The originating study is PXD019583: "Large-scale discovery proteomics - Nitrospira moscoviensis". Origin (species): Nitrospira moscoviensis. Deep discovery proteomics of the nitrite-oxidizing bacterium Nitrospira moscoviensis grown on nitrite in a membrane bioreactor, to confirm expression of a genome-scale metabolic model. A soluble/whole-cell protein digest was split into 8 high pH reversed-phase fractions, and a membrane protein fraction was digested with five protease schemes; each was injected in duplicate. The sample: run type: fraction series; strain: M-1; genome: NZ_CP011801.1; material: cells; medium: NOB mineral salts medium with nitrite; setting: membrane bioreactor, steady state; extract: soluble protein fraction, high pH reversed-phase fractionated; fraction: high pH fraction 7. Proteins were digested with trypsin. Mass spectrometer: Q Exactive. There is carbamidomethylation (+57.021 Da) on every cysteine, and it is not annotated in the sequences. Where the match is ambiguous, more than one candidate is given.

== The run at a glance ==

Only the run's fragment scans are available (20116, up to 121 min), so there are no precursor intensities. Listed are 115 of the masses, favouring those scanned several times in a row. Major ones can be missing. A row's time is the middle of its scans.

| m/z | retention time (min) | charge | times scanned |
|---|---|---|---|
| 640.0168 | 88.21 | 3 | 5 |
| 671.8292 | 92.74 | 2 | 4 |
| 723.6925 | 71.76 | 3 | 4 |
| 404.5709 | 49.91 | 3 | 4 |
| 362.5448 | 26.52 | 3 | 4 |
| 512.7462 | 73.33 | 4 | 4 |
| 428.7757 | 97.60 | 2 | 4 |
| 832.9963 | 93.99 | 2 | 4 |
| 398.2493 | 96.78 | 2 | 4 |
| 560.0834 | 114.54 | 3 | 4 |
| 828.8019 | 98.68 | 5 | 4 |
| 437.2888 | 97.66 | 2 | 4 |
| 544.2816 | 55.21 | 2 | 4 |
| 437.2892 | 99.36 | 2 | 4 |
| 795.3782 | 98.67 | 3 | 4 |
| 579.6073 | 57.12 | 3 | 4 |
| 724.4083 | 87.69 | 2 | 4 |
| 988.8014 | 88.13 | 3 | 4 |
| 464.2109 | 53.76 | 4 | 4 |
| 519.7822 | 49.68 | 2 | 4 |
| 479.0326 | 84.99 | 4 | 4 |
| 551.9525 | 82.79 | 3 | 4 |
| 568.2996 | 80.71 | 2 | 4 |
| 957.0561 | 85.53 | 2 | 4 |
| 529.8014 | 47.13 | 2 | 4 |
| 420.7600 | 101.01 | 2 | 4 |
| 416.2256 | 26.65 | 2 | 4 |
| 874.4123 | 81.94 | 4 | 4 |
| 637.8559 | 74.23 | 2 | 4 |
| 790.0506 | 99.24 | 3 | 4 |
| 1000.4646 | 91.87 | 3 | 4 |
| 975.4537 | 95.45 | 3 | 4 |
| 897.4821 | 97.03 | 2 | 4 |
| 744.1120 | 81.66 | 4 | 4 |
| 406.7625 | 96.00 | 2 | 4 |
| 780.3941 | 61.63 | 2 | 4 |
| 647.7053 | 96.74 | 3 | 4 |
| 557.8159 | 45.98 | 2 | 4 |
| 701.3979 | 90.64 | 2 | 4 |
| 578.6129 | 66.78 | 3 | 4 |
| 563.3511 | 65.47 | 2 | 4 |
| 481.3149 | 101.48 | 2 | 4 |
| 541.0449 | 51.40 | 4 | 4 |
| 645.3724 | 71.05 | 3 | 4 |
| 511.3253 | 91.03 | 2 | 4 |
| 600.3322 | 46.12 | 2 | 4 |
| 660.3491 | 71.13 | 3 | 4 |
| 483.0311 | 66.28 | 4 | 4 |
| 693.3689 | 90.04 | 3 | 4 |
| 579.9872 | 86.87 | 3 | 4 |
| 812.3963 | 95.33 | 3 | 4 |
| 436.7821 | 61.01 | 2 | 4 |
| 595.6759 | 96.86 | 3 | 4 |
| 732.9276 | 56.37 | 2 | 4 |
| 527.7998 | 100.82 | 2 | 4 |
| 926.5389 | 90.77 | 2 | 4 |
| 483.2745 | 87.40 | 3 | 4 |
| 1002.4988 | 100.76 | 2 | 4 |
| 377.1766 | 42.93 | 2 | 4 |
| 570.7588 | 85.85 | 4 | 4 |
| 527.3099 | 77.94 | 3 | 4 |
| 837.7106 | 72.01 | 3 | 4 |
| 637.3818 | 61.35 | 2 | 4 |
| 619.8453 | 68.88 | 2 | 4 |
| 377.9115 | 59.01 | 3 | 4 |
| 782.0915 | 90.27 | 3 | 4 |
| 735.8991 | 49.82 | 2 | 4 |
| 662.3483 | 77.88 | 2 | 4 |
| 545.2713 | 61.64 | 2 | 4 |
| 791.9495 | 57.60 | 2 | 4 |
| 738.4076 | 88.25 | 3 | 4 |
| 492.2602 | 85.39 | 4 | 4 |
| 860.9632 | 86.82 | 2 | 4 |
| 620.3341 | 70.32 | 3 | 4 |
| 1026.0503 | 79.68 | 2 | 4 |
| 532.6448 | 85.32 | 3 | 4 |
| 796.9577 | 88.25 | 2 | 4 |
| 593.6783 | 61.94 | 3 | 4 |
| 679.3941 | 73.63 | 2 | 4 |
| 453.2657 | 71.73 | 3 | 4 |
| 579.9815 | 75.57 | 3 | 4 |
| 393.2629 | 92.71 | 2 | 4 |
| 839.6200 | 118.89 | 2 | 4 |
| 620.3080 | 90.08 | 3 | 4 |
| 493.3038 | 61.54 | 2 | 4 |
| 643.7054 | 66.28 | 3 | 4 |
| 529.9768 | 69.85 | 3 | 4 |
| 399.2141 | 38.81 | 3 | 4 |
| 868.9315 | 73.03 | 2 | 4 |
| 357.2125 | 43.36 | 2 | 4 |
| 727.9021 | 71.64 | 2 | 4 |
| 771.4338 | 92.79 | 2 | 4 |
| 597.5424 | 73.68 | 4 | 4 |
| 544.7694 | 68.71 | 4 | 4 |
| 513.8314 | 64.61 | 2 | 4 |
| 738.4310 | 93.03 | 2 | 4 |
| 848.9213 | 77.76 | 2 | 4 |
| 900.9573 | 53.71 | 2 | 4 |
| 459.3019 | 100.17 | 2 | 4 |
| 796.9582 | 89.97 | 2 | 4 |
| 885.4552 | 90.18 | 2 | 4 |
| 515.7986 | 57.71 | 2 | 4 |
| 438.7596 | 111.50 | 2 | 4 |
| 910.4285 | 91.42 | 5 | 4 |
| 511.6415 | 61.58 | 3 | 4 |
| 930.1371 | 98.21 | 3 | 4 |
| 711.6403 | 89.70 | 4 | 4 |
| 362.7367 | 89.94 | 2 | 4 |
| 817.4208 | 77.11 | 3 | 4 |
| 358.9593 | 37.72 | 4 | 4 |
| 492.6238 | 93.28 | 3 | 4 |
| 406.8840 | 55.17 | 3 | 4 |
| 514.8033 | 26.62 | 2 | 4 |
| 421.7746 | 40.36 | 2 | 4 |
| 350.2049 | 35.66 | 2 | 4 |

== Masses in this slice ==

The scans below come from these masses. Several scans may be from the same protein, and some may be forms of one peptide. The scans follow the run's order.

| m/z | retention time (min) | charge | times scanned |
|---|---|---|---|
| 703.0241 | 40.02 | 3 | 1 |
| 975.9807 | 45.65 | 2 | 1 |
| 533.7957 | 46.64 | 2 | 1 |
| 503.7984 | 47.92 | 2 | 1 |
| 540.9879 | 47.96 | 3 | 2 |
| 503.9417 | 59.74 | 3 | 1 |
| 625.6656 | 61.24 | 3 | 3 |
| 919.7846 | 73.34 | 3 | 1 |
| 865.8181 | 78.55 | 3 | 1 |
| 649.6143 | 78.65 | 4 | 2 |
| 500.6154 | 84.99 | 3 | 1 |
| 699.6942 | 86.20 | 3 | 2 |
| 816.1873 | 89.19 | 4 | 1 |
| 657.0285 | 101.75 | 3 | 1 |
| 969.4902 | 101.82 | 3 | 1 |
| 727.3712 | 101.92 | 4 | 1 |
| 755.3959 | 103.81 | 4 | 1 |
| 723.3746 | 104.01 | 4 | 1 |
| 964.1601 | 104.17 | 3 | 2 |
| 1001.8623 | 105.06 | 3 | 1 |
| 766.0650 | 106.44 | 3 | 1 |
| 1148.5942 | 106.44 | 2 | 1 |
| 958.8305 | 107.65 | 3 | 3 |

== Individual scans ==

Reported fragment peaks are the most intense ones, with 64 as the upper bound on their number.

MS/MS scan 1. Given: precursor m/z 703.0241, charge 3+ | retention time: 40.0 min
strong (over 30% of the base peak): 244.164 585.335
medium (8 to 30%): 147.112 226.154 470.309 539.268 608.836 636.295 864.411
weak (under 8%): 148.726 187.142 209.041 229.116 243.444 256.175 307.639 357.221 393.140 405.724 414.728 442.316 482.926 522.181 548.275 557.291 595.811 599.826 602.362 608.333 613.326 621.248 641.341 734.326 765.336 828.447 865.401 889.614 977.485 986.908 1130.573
ID: RVTIDKDNSTIVEGYGDPK
Probability correct: 99%
Also possible: nothing close
Peaks accounted for: 147.112 = y1 | 226.154 = y2-H2O | 229.116 = internal-ID | 244.164 = y2 | 256.175 = b2 | 357.221 = b3 | 393.140 = internal-GYGD | 405.724 = b7-H2O 2+ | 414.728 = b7 2+ | 470.309 = b4 | 585.335 = b5 | 613.326 = b11-H2O 2+ | 636.295 = y6 | 765.336 = y7 | 828.447 = b7 | 864.411 = y8 | 977.485 = y9 | 1130.573 = b10

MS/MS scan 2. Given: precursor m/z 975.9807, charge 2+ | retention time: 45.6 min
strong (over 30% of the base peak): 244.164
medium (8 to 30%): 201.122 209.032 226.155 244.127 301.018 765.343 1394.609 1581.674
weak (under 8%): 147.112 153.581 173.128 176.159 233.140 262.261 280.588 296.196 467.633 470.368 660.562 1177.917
Against scan 1, the neutral mass is about 156.10 Da lighter. The peaks in common include that scan's y1, y2 and y7. Shifted by that mass: that scan's b3 to 201.122 (b2 here).
ID: VTIDKDNSTIVEGYGDPK
Probability correct: 60%
Also possible: nothing close
Peaks accounted for: 147.112 = y1 | 173.128 = a2 | 201.122 = b2 | 226.155 = y2-H2O | 244.127 = internal-DK | 244.164 = y2 | 296.196 = b3-H2O | 765.343 = y7

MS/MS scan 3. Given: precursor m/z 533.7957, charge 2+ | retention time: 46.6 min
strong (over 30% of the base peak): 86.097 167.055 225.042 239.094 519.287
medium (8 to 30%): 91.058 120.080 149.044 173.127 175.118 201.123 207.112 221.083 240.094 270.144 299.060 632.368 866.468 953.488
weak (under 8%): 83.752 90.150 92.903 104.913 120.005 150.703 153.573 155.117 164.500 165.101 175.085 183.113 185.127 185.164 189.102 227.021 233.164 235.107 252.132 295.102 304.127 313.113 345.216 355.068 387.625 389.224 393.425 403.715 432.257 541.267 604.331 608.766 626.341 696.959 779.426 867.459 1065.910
ID: LSSFISSAVR
Probability correct: 99%
Also possible: nothing close
Peaks accounted for: 86.097 = imm(L/I) | 120.080 = imm(F) | 173.127 = a2 | 175.118 = y1 | 183.113 = b2-H2O | 201.123 = b2 | 270.144 = b3-H2O | 432.257 = y4 | 519.287 = y5 | 632.368 = y6 | 779.426 = y7 | 866.468 = y8 | 953.488 = y9

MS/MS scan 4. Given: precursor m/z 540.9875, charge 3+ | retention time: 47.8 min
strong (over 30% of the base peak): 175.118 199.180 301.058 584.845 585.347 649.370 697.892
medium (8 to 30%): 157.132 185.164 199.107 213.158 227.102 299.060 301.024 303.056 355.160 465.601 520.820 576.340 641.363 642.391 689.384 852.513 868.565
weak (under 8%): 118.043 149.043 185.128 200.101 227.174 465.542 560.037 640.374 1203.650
ID: LIPEQQVGVNIVRR
Probability correct: 90%
Also possible: nothing close
Peaks accounted for: 175.118 = y1 | 185.164 = internal-IV-CO | 199.107 = internal-PE-CO | 199.180 = a2 | 213.158 = internal-IV | 227.102 = internal-PE | 227.174 = b2 | 355.160 = internal-PEQ | 465.601 = y12 3+ | 520.820 = y9 2+ | 576.340 = y10-NH3 2+ | 584.845 = y10 2+ | 585.347 = y10 2+ isotope | 649.370 = y11 2+ | 689.384 = y12-NH3 2+ | 697.892 = y12 2+

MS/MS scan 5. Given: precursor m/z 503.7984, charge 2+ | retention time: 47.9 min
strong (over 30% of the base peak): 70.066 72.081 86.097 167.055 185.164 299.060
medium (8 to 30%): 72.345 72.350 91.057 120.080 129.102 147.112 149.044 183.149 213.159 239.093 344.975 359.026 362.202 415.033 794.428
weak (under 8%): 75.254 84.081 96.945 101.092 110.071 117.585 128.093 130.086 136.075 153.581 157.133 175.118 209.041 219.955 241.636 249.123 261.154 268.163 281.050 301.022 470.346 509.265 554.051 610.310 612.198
ID: LVALTFTNK
Probability correct: 99%
Also possible: nothing close
Peaks accounted for: 72.081 = imm(V) | 84.081 = imm(K-NH3) | 86.097 = imm(L/I) | 120.080 = imm(F) | 129.102 = y1-H2O | 130.086 = y1-NH3 | 147.112 = y1 | 185.164 = a2 | 213.159 = b2 | 261.154 = y2 | 362.202 = y3 | 509.265 = y4 | 610.310 = y5 | 794.428 = y7

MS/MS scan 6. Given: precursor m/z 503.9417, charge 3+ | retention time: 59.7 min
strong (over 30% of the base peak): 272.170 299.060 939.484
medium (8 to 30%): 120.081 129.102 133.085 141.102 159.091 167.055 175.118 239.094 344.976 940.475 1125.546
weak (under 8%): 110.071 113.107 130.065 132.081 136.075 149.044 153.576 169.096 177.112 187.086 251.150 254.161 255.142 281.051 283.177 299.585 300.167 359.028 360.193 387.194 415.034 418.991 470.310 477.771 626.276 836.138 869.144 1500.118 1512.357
ID: LWSLLRPAADDPR
Probability correct: 90%
Also possible: nothing close
Peaks accounted for: 159.091 = imm(W) | 175.118 = y1 | 254.161 = y2-H2O | 255.142 = y2-NH3 | 272.170 = y2 | 300.167 = b2 | 387.194 = y3 | 470.310 = internal-SLLR

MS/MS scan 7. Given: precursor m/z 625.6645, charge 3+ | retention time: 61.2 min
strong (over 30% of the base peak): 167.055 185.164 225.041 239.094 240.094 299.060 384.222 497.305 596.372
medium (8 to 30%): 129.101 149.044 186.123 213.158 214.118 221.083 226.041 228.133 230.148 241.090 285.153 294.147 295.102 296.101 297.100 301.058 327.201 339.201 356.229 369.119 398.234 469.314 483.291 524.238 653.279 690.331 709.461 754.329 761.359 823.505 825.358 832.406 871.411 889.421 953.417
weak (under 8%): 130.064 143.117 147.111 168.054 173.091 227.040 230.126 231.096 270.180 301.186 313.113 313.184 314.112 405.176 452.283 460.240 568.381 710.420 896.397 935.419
ID: IVGGVAVINVGAATETEM[Oxidation]K
Probability correct: 99%
Also possible: nothing close
Peaks accounted for: 129.101 = y1-H2O | 147.111 = y1 | 185.164 = a2 | 213.158 = b2 | 214.118 = internal-VGG | 228.133 = internal-GVA | 230.148 = y2-CH4SO | 270.180 = b3 | 285.153 = internal-GGVA | 294.147 = y2 | 313.184 = internal-VGGV | 327.201 = b4 | 384.222 = internal-INVG | 405.176 = y3-H2O | 460.240 = y4-CH4SO | 469.314 = a6 | 497.305 = b6 | 524.238 = y4 | 568.381 = a7 | 596.372 = b7 | 653.279 = y5 | 690.331 = y6-CH4SO | 709.461 = b8 | 754.329 = y6 | 761.359 = y7-CH4SO | 823.505 = b9 | 825.358 = y7 | 832.406 = y8-CH4SO | 889.421 = y9-CH4SO | 896.397 = y8 | 935.419 = y9-H2O | 953.417 = y9

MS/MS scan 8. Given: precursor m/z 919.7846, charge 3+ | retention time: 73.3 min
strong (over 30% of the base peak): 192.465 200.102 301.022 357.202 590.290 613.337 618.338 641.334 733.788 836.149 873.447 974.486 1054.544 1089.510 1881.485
ID: RQEQVPQSTWALGWDTPSVPSSSGR selected as M+1
Probability correct: 90%
Also possible: nothing close
Peaks accounted for: 590.290 = y6 | 613.337 = a5 | 641.334 = b5 | 873.447 = y9 | 974.486 = y10 | 1054.544 = b9 | 1089.510 = y11

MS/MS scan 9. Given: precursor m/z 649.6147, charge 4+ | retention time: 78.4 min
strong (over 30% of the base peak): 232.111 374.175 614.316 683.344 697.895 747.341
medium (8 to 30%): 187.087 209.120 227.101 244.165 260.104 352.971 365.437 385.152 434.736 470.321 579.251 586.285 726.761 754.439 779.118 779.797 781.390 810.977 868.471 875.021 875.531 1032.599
ID: CVSALDSLKLIPEQQVGVNIVRR selected as M+1
Probability correct: 90%
Also possible: nothing close
Peaks accounted for: 232.111 = a2 | 260.104 = b2 | 697.895 = y12 2+ | 754.439 = y13 2+ | 779.118 = y21 3+ | 810.977 = y14 2+ | 875.021 = y15 2+ | 1032.599 = y18 2+

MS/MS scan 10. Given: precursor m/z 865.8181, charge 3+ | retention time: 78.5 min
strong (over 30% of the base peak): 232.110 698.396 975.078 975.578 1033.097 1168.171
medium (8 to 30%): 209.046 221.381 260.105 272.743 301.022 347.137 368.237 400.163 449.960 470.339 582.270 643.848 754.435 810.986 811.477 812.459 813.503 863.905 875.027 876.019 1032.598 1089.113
ID: CVSALDSLKLIPEQQVGVNIVRR selected as M+1
Probability correct: 90%
Also possible: nothing close
Peaks accounted for: 232.110 = a2 | 260.105 = b2 | 347.137 = b3 | 400.163 = b4-H2O | 754.435 = y13 2+ | 810.986 = y14 2+ | 813.503 = y7 | 875.027 = y15 2+ | 975.078 = y17 2+ | 975.578 = y17 2+ isotope | 1032.598 = y18 2+ | 1033.097 = y18 2+ isotope | 1168.171 = y21 2+

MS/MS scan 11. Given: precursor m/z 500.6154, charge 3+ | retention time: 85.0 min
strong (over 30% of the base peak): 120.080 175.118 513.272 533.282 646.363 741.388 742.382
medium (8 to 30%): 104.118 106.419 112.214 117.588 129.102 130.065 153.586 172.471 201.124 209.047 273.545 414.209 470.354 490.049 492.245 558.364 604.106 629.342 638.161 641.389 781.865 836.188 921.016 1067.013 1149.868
ID: RQEVIDLINMLR
Probability correct: 99%
Also possible: nothing close
Peaks accounted for: 175.118 = y1 | 414.209 = b3 | 513.272 = b4 | 533.282 = y4 | 629.342 = y5-NH3 | 646.363 = y5 | 741.388 = b6

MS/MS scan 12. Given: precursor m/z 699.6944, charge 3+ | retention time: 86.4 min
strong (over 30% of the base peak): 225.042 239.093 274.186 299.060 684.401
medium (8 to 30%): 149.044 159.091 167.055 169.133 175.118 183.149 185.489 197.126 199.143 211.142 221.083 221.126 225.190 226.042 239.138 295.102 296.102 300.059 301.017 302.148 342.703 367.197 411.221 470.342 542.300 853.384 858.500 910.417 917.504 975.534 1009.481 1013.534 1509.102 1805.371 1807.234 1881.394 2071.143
ID: GVVEAMHEGVLSGFPVVDVR
Probability correct: 90%
Also possible: nothing close
Peaks accounted for: 175.118 = y1 | 274.186 = y2 | 302.148 = internal-GFP | 342.703 = y6 2+ | 367.197 = b4-H2O | 411.221 = internal-PVVD | 684.401 = y6 | 853.384 = b8 | 910.417 = b9 | 975.534 = y9 | 1009.481 = b10

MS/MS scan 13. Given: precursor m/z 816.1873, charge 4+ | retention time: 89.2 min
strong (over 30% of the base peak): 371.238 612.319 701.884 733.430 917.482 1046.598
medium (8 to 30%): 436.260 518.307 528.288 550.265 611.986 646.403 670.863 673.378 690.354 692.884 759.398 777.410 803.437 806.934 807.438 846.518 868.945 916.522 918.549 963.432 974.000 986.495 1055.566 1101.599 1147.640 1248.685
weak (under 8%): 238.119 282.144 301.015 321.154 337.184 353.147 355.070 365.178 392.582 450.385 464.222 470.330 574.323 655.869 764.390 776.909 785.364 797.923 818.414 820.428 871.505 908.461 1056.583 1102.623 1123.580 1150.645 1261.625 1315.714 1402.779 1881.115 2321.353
ID: LTASKPASLDALFLPPSPDSIPGDLRGEQIR
Probability correct: 90%
Also possible: nothing close
Peaks accounted for: 282.144 = internal-PPS | 436.260 = y7 2+ | 528.288 = b11 2+ | 611.986 = y17 3+ | 612.319 = y17 3+ isotope | 670.863 = y12 2+ | 776.909 = y14 2+ | 777.410 = y14 2+ isotope | 803.437 = b16-NH3 2+ | 820.428 = y15 2+ | 868.945 = y16 2+ | 871.505 = y7 | 908.461 = y17-H2O 2+ | 917.482 = y17 2+ | 974.000 = y18 2+ | 1055.566 = b11 | 1101.599 = b22-NH3 2+ | 1123.580 = y10-NH3 | 1150.645 = b12-H2O | 1315.714 = b13

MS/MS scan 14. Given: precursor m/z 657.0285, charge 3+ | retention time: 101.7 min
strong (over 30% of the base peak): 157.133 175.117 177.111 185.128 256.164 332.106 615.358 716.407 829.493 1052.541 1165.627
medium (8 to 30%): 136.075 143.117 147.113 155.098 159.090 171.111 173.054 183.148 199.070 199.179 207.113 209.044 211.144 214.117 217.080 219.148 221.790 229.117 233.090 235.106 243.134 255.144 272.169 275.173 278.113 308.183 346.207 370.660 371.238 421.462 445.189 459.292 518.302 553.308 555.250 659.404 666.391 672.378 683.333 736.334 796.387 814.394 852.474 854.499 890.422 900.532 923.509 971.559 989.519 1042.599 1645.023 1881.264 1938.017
ID: ALAVGTADDLAAAITPFVPR
Probability correct: 99%
Also possible: nothing close
Peaks accounted for: 143.117 = internal-AV-CO | 157.133 = a2 | 171.111 = internal-AV | 175.117 = y1 | 185.128 = b2 | 214.117 = internal-AAA | 229.117 = internal-DL | 255.144 = y2-NH3 | 256.164 = b3 | 272.169 = y2 | 308.183 = y5 2+ | 371.238 = y3 | 518.302 = y4 | 615.358 = y5 | 716.407 = y6 | 796.387 = b9-H2O | 814.394 = b9 | 829.493 = y7 | 900.532 = y8 | 971.559 = y9 | 1042.599 = y10

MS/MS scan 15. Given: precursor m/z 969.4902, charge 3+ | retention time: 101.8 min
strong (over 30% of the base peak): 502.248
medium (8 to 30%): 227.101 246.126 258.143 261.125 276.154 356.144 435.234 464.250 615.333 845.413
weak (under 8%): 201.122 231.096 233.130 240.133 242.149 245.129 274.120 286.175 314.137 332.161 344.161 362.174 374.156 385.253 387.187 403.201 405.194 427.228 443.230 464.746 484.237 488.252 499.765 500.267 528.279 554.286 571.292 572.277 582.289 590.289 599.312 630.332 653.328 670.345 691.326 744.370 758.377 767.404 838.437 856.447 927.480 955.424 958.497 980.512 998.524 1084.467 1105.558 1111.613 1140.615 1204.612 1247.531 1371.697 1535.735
ID: TALQNAASVAALM[Oxidation]LTTEVM[Oxidation]ITEIPEEK
Probability correct: 99%
Also possible: nothing close
Peaks accounted for: 227.101 = internal-PE | 231.096 = internal-TE | 233.130 = internal-LM[Oxidation]-CO | 242.149 = internal-LQ | 258.143 = y2-H2O | 261.125 = internal-LM[Oxidation] | 276.154 = y2 | 286.175 = b3 | 332.161 = internal-ALM[Oxidation] | 344.161 = internal-M[Oxidation]LT-H2O | 356.144 = internal-PEE | 362.174 = internal-M[Oxidation]LT | 387.187 = y3-H2O | 403.201 = internal-AALM[Oxidation] | 405.194 = y3 | 427.228 = internal-ALQN | 484.237 = y4-H2O | 502.248 = y4 | 528.279 = b5 | 582.289 = b6-NH3 | 599.312 = b6 | 615.333 = y5 | 653.328 = b7-NH3 | 670.345 = b7 | 744.370 = y6 | 838.437 = b9-H2O | 845.413 = y7 | 856.447 = b9 | 927.480 = b10 | 958.497 = y8 | 980.512 = b11-H2O | 998.524 = b11 | 1105.558 = y9 | 1111.613 = b12 | 1140.615 = y10-CH4SO | 1204.612 = y10 | 1371.697 = b14 | 1535.735 = y13

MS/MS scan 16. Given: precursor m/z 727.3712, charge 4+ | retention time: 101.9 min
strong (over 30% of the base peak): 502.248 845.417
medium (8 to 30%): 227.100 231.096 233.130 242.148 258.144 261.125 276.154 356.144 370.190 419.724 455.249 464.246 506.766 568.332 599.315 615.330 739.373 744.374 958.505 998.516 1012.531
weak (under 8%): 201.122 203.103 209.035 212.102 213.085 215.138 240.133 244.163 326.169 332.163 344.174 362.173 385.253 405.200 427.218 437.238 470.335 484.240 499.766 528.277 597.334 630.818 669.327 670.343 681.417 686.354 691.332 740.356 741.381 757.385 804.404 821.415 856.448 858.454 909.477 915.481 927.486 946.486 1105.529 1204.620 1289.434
The same neutral mass as scan 15, in a different charge state and at about the same time. Shared peaks include scan 15's y2, y3, y4, y5, y6, y7, y8 and y10.
ID: TALQNAASVAALM[Oxidation]LTTEVM[Oxidation]ITEIPEEK
Probability correct: 99%
Also possible: nothing close
Peaks accounted for: 203.103 = y3 2+ | 213.085 = internal-TE-H2O | 215.138 = internal-LT | 227.100 = internal-PE | 231.096 = internal-TE | 233.130 = internal-LM[Oxidation]-CO | 242.148 = internal-LQ | 258.144 = y2-H2O | 261.125 = internal-LM[Oxidation] | 276.154 = y2 | 332.163 = internal-ALM[Oxidation] | 356.144 = internal-PEE | 362.173 = internal-M[Oxidation]LT | 405.200 = y3 | 484.240 = y4-H2O | 502.248 = y4 | 528.277 = b5 | 597.334 = y5-H2O | 599.315 = b6 | 615.330 = y5 | 670.343 = b7 | 739.373 = b8-H2O | 740.356 = b8-NH3 | 744.374 = y6 | 757.385 = b8 | 845.417 = y7 | 856.448 = b9 | 909.477 = b10-H2O | 927.486 = b10 | 946.486 = y16-NH3 2+ | 958.505 = y8 | 998.516 = b11 | 1105.529 = y9 | 1204.620 = y10

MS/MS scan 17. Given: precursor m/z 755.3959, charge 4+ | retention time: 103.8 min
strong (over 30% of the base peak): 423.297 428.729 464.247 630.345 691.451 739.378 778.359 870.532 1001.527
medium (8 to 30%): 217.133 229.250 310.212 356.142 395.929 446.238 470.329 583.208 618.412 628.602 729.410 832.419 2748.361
ID: TALQNAASVAALMLTTEVM[Oxidation]ITEIPEEKK
Probability correct: 55%
Also possible: nothing close
Peaks accounted for: 356.142 = internal-PEE | 630.345 = y5 | 739.378 = b8-H2O | 832.419 = y14 2+

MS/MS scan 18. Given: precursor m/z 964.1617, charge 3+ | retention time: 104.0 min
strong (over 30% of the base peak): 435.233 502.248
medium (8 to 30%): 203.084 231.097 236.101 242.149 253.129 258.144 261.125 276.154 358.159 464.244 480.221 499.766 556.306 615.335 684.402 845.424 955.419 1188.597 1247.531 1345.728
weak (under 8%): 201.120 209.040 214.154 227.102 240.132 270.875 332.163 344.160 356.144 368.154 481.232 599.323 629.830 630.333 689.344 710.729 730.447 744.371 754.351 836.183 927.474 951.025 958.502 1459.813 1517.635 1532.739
Against scan 15, this peptide measures about 15.99 Da lighter. Shared peaks include that scan's b6, b10, y2, y4, y5, y6, y7 and y8.
ID: TALQNAASVAALM[Oxidation]LTTEVMITEIPEEK
Probability correct: 80%
Also possible: TALQNAASVAALMLTTEVM[Oxidation]ITEIPEEK [10%]
Peaks accounted for, taking the likeliest candidate: 242.149 = internal-VAA | 258.144 = y2-H2O | 276.154 = y2 | 332.163 = internal-ALM[Oxidation] | 356.144 = internal-PEE | 502.248 = y4 | 599.323 = b6 | 615.335 = y5 | 744.371 = y6 | 845.424 = y7 | 927.474 = b10 | 958.502 = y8 | 1188.597 = y10

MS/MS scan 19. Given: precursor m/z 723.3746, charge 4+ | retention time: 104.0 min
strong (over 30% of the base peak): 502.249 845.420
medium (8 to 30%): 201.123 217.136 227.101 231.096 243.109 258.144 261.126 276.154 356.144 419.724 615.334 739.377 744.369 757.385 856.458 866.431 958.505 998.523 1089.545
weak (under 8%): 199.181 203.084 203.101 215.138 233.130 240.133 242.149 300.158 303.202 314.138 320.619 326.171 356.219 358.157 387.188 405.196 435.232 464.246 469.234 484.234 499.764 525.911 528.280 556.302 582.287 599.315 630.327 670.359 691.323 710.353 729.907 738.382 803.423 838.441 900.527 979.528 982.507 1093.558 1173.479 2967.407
Compared with scan 15, this peptide measures about 15.98 Da lighter. The peaks in common include that scan's b11, y2, y3, y4, y5, y6, y7 and y8.
ID: TALQNAASVAALM[Oxidation]LTTEVMITEIPEEK
Probability correct: 95%
Also possible: nothing close
Peaks accounted for: 203.101 = y3 2+ | 215.138 = internal-LT | 227.101 = internal-PE | 231.096 = internal-TE | 233.130 = internal-LM[Oxidation]-CO | 242.149 = internal-LQ | 243.109 = internal-QN | 258.144 = y2-H2O | 261.126 = internal-LM[Oxidation] | 276.154 = y2 | 356.144 = internal-PEE | 387.188 = y3-H2O | 405.196 = y3 | 484.234 = y4-H2O | 502.249 = y4 | 528.280 = b5 | 582.287 = b6-NH3 | 599.315 = b6 | 615.334 = y5 | 670.359 = b7 | 739.377 = b8-H2O | 744.369 = y6 | 757.385 = b8 | 838.441 = b9-H2O | 845.420 = y7 | 856.458 = b9 | 958.505 = y8 | 982.507 = y17 2+ | 998.523 = b11 | 1089.545 = y9

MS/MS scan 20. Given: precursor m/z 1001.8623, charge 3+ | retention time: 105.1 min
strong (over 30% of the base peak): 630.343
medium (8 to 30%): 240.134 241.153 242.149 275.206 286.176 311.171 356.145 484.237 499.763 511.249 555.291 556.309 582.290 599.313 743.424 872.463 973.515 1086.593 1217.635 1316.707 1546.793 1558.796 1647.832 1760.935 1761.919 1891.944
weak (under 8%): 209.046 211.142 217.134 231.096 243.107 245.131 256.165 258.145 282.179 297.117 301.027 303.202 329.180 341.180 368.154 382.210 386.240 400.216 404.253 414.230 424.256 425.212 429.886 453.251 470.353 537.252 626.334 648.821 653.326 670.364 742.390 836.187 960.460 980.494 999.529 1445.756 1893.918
ID: TALQNAASVAALMLTTEVMITEIPEEKK selected as M+1
Probability correct: 99%
Also possible: nothing close
Peaks accounted for: 211.142 = internal-IP | 217.134 = internal-LM-CO | 231.096 = internal-TE | 242.149 = internal-LQ | 243.107 = internal-QN | 245.131 = internal-LM | 256.165 = internal-AAL | 258.145 = y4-H2O 2+ | 275.206 = y2 | 286.176 = b3 | 329.180 = internal-AASV | 356.145 = internal-PEE | 386.240 = y3-H2O | 404.253 = y3 | 414.230 = b4 | 484.237 = internal-PEEK | 511.249 = b5-NH3 | 582.290 = b6-NH3 | 599.313 = b6 | 630.343 = y5 | 653.326 = b7-NH3 | 670.364 = b7 | 743.424 = y6 | 872.463 = y7 | 973.515 = y8 | 980.494 = b11-H2O | 1086.593 = y9 | 1217.635 = y10 | 1316.707 = y11 | 1445.756 = y12 | 1546.793 = y13 | 1647.832 = y14 | 1760.935 = y15 | 1891.944 = y16

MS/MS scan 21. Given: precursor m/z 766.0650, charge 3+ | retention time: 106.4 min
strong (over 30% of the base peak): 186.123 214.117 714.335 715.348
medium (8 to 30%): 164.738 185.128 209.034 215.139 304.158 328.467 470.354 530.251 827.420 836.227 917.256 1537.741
ID: NVGVWSIADAIETLLPSPEER
Probability correct: 90%
Also possible: nothing close
Peaks accounted for: 185.128 = internal-IA | 186.123 = a2 | 214.117 = b2 | 215.139 = internal-TL | 304.158 = y2 | 530.251 = y4 | 714.335 = y6 | 827.420 = y7

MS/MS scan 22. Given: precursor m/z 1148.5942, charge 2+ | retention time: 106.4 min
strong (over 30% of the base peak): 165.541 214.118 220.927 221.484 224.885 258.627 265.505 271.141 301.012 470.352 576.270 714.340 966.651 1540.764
ID: NVGVWSIADAIETLLPSPEER
Probability correct: 60%
Also possible: nothing close
Peaks accounted for: 214.118 = b2 | 271.141 = b3 | 714.340 = y6 | 1540.764 = y14

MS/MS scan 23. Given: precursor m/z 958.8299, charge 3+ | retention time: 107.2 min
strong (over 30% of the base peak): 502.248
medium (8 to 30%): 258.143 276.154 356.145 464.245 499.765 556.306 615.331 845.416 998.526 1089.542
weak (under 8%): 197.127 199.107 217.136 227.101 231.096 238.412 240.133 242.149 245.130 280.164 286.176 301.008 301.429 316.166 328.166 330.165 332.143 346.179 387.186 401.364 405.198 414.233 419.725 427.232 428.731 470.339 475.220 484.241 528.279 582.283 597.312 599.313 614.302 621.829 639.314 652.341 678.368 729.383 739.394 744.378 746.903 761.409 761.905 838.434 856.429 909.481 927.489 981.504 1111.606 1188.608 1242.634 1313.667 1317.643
Compared with scan 19, this peptide measures about 16.00 Da lighter. The peaks in common include scan 19's b11, y2, y3, y4, y5, y6, y7 and y9.
ID: TALQNAASVAALMLTTEVMITEIPEEK
Probability correct: 99%
Also possible: nothing close
Peaks accounted for: 199.107 = internal-PE-CO | 217.136 = internal-LM-CO | 227.101 = internal-PE | 231.096 = internal-TE | 242.149 = internal-LQ | 245.130 = internal-LM | 258.143 = y2-H2O | 276.154 = y2 | 286.176 = b3 | 316.166 = internal-ALM | 328.166 = internal-MLT-H2O | 330.165 = internal-TEV | 332.143 = internal-TTE | 346.179 = internal-MLT | 356.145 = internal-PEE | 387.186 = y3-H2O | 405.198 = y3 | 414.233 = b4 | 427.232 = internal-ALQN | 475.220 = internal-MITE | 484.241 = y4-H2O | 502.248 = y4 | 528.279 = b5 | 582.283 = b6-NH3 | 599.313 = b6 | 615.331 = y5 | 652.341 = b7-H2O | 744.378 = y6 | 838.434 = b9-H2O | 845.416 = y7 | 909.481 = b10-H2O | 927.489 = b10 | 981.504 = b11-NH3 | 998.526 = b11 | 1089.542 = y9 | 1111.606 = b12 | 1188.608 = y10 | 1242.634 = b13 | 1317.643 = y11

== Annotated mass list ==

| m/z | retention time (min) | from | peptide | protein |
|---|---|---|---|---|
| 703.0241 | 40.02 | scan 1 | RVTIDKDNSTIVEGYGDPK | groEL |
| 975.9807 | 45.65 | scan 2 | VTIDKDNSTIVEGYGDPK (uncertain) | groEL, if the peptide is right |
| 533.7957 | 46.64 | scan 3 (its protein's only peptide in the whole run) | LSSFISSAVR | Uncharacterized protein (A0A0K2GFF5) (rests on one peptide) |
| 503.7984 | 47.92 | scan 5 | LVALTFTNK | DNA 3'-5' helicase (A0A0K2GCJ6) |
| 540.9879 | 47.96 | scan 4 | LIPEQQVGVNIVRR | groEL |
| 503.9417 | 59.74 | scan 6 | LWSLLRPAADDPR | DNA 3'-5' helicase (A0A0K2GCJ6) |
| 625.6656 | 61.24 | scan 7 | IVGGVAVINVGAATETEM[Oxidation]K | groEL |
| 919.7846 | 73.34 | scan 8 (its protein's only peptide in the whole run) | RQEQVPQSTWALGWDTPSVPSSSGR selected as M+1 | Putative Esterase, beta-lactamase family (A0A0K2G814) (rests on one peptide) |
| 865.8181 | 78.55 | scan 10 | CVSALDSLKLIPEQQVGVNIVRR selected as M+1 | groEL |
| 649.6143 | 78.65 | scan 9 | CVSALDSLKLIPEQQVGVNIVRR selected as M+1 | groEL |
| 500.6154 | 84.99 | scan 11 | RQEVIDLINMLR | DNA 3'-5' helicase (A0A0K2GCJ6) |
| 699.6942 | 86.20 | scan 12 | GVVEAMHEGVLSGFPVVDVR | fusA |
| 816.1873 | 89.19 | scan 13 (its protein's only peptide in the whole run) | LTASKPASLDALFLPPSPDSIPGDLRGEQIR | Putative Quinol-cytochrome c reductase, cytochrome c subunit (A0A0K2GHA2) (rests on one peptide) |
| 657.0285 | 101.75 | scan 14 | ALAVGTADDLAAAITPFVPR | PD-(D/E)XK endonuclease-like domain-containing protein (A0A0K2GCJ3) |
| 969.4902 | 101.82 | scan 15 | TALQNAASVAALM[Oxidation]LTTEVM[Oxidation]ITEIPEEK | groEL |
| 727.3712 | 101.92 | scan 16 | TALQNAASVAALM[Oxidation]LTTEVM[Oxidation]ITEIPEEK | groEL |
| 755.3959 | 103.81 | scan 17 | TALQNAASVAALMLTTEVM[Oxidation]ITEIPEEKK (uncertain) | groEL, if the peptide is right |
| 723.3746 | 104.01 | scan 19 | TALQNAASVAALM[Oxidation]LTTEVMITEIPEEK | groEL |
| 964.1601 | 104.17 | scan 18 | TALQNAASVAALM[Oxidation]LTTEVMITEIPEEK (site uncertain) | groEL |
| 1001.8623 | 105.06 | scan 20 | TALQNAASVAALMLTTEVMITEIPEEKK selected as M+1 | groEL |
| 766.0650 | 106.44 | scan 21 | NVGVWSIADAIETLLPSPEER | fusA |
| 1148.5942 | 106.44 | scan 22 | NVGVWSIADAIETLLPSPEER (uncertain) | fusA, if the peptide is right |
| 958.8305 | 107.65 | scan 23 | TALQNAASVAALMLTTEVMITEIPEEK | groEL |

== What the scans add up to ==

- Scans 1, 4, 7, 9, 10, 15, 16, 18, 19, 20 and 23: 6 peptides of Chaperonin GroEL (groEL, A0A0K2G9S5). These scans cover residues 321-339, 371-389, 421-443 and 501-528 of its 545 residues. Scans 2 and 17 may belong here too.
- Scans 5, 6 and 11: 3 peptides of DNA 3'-5' helicase (NITMOv2_2264, A0A0K2GCJ6). These scans cover residues 58-66, 79-91 and 587-598 of its 1123 residues.
- Scans 12 and 21: 2 peptides of Elongation factor G (fusA, A0A0K2GC98). These scans cover residues 262-282 and 544-563 of its 700 residues. Scan 22 may belong here too.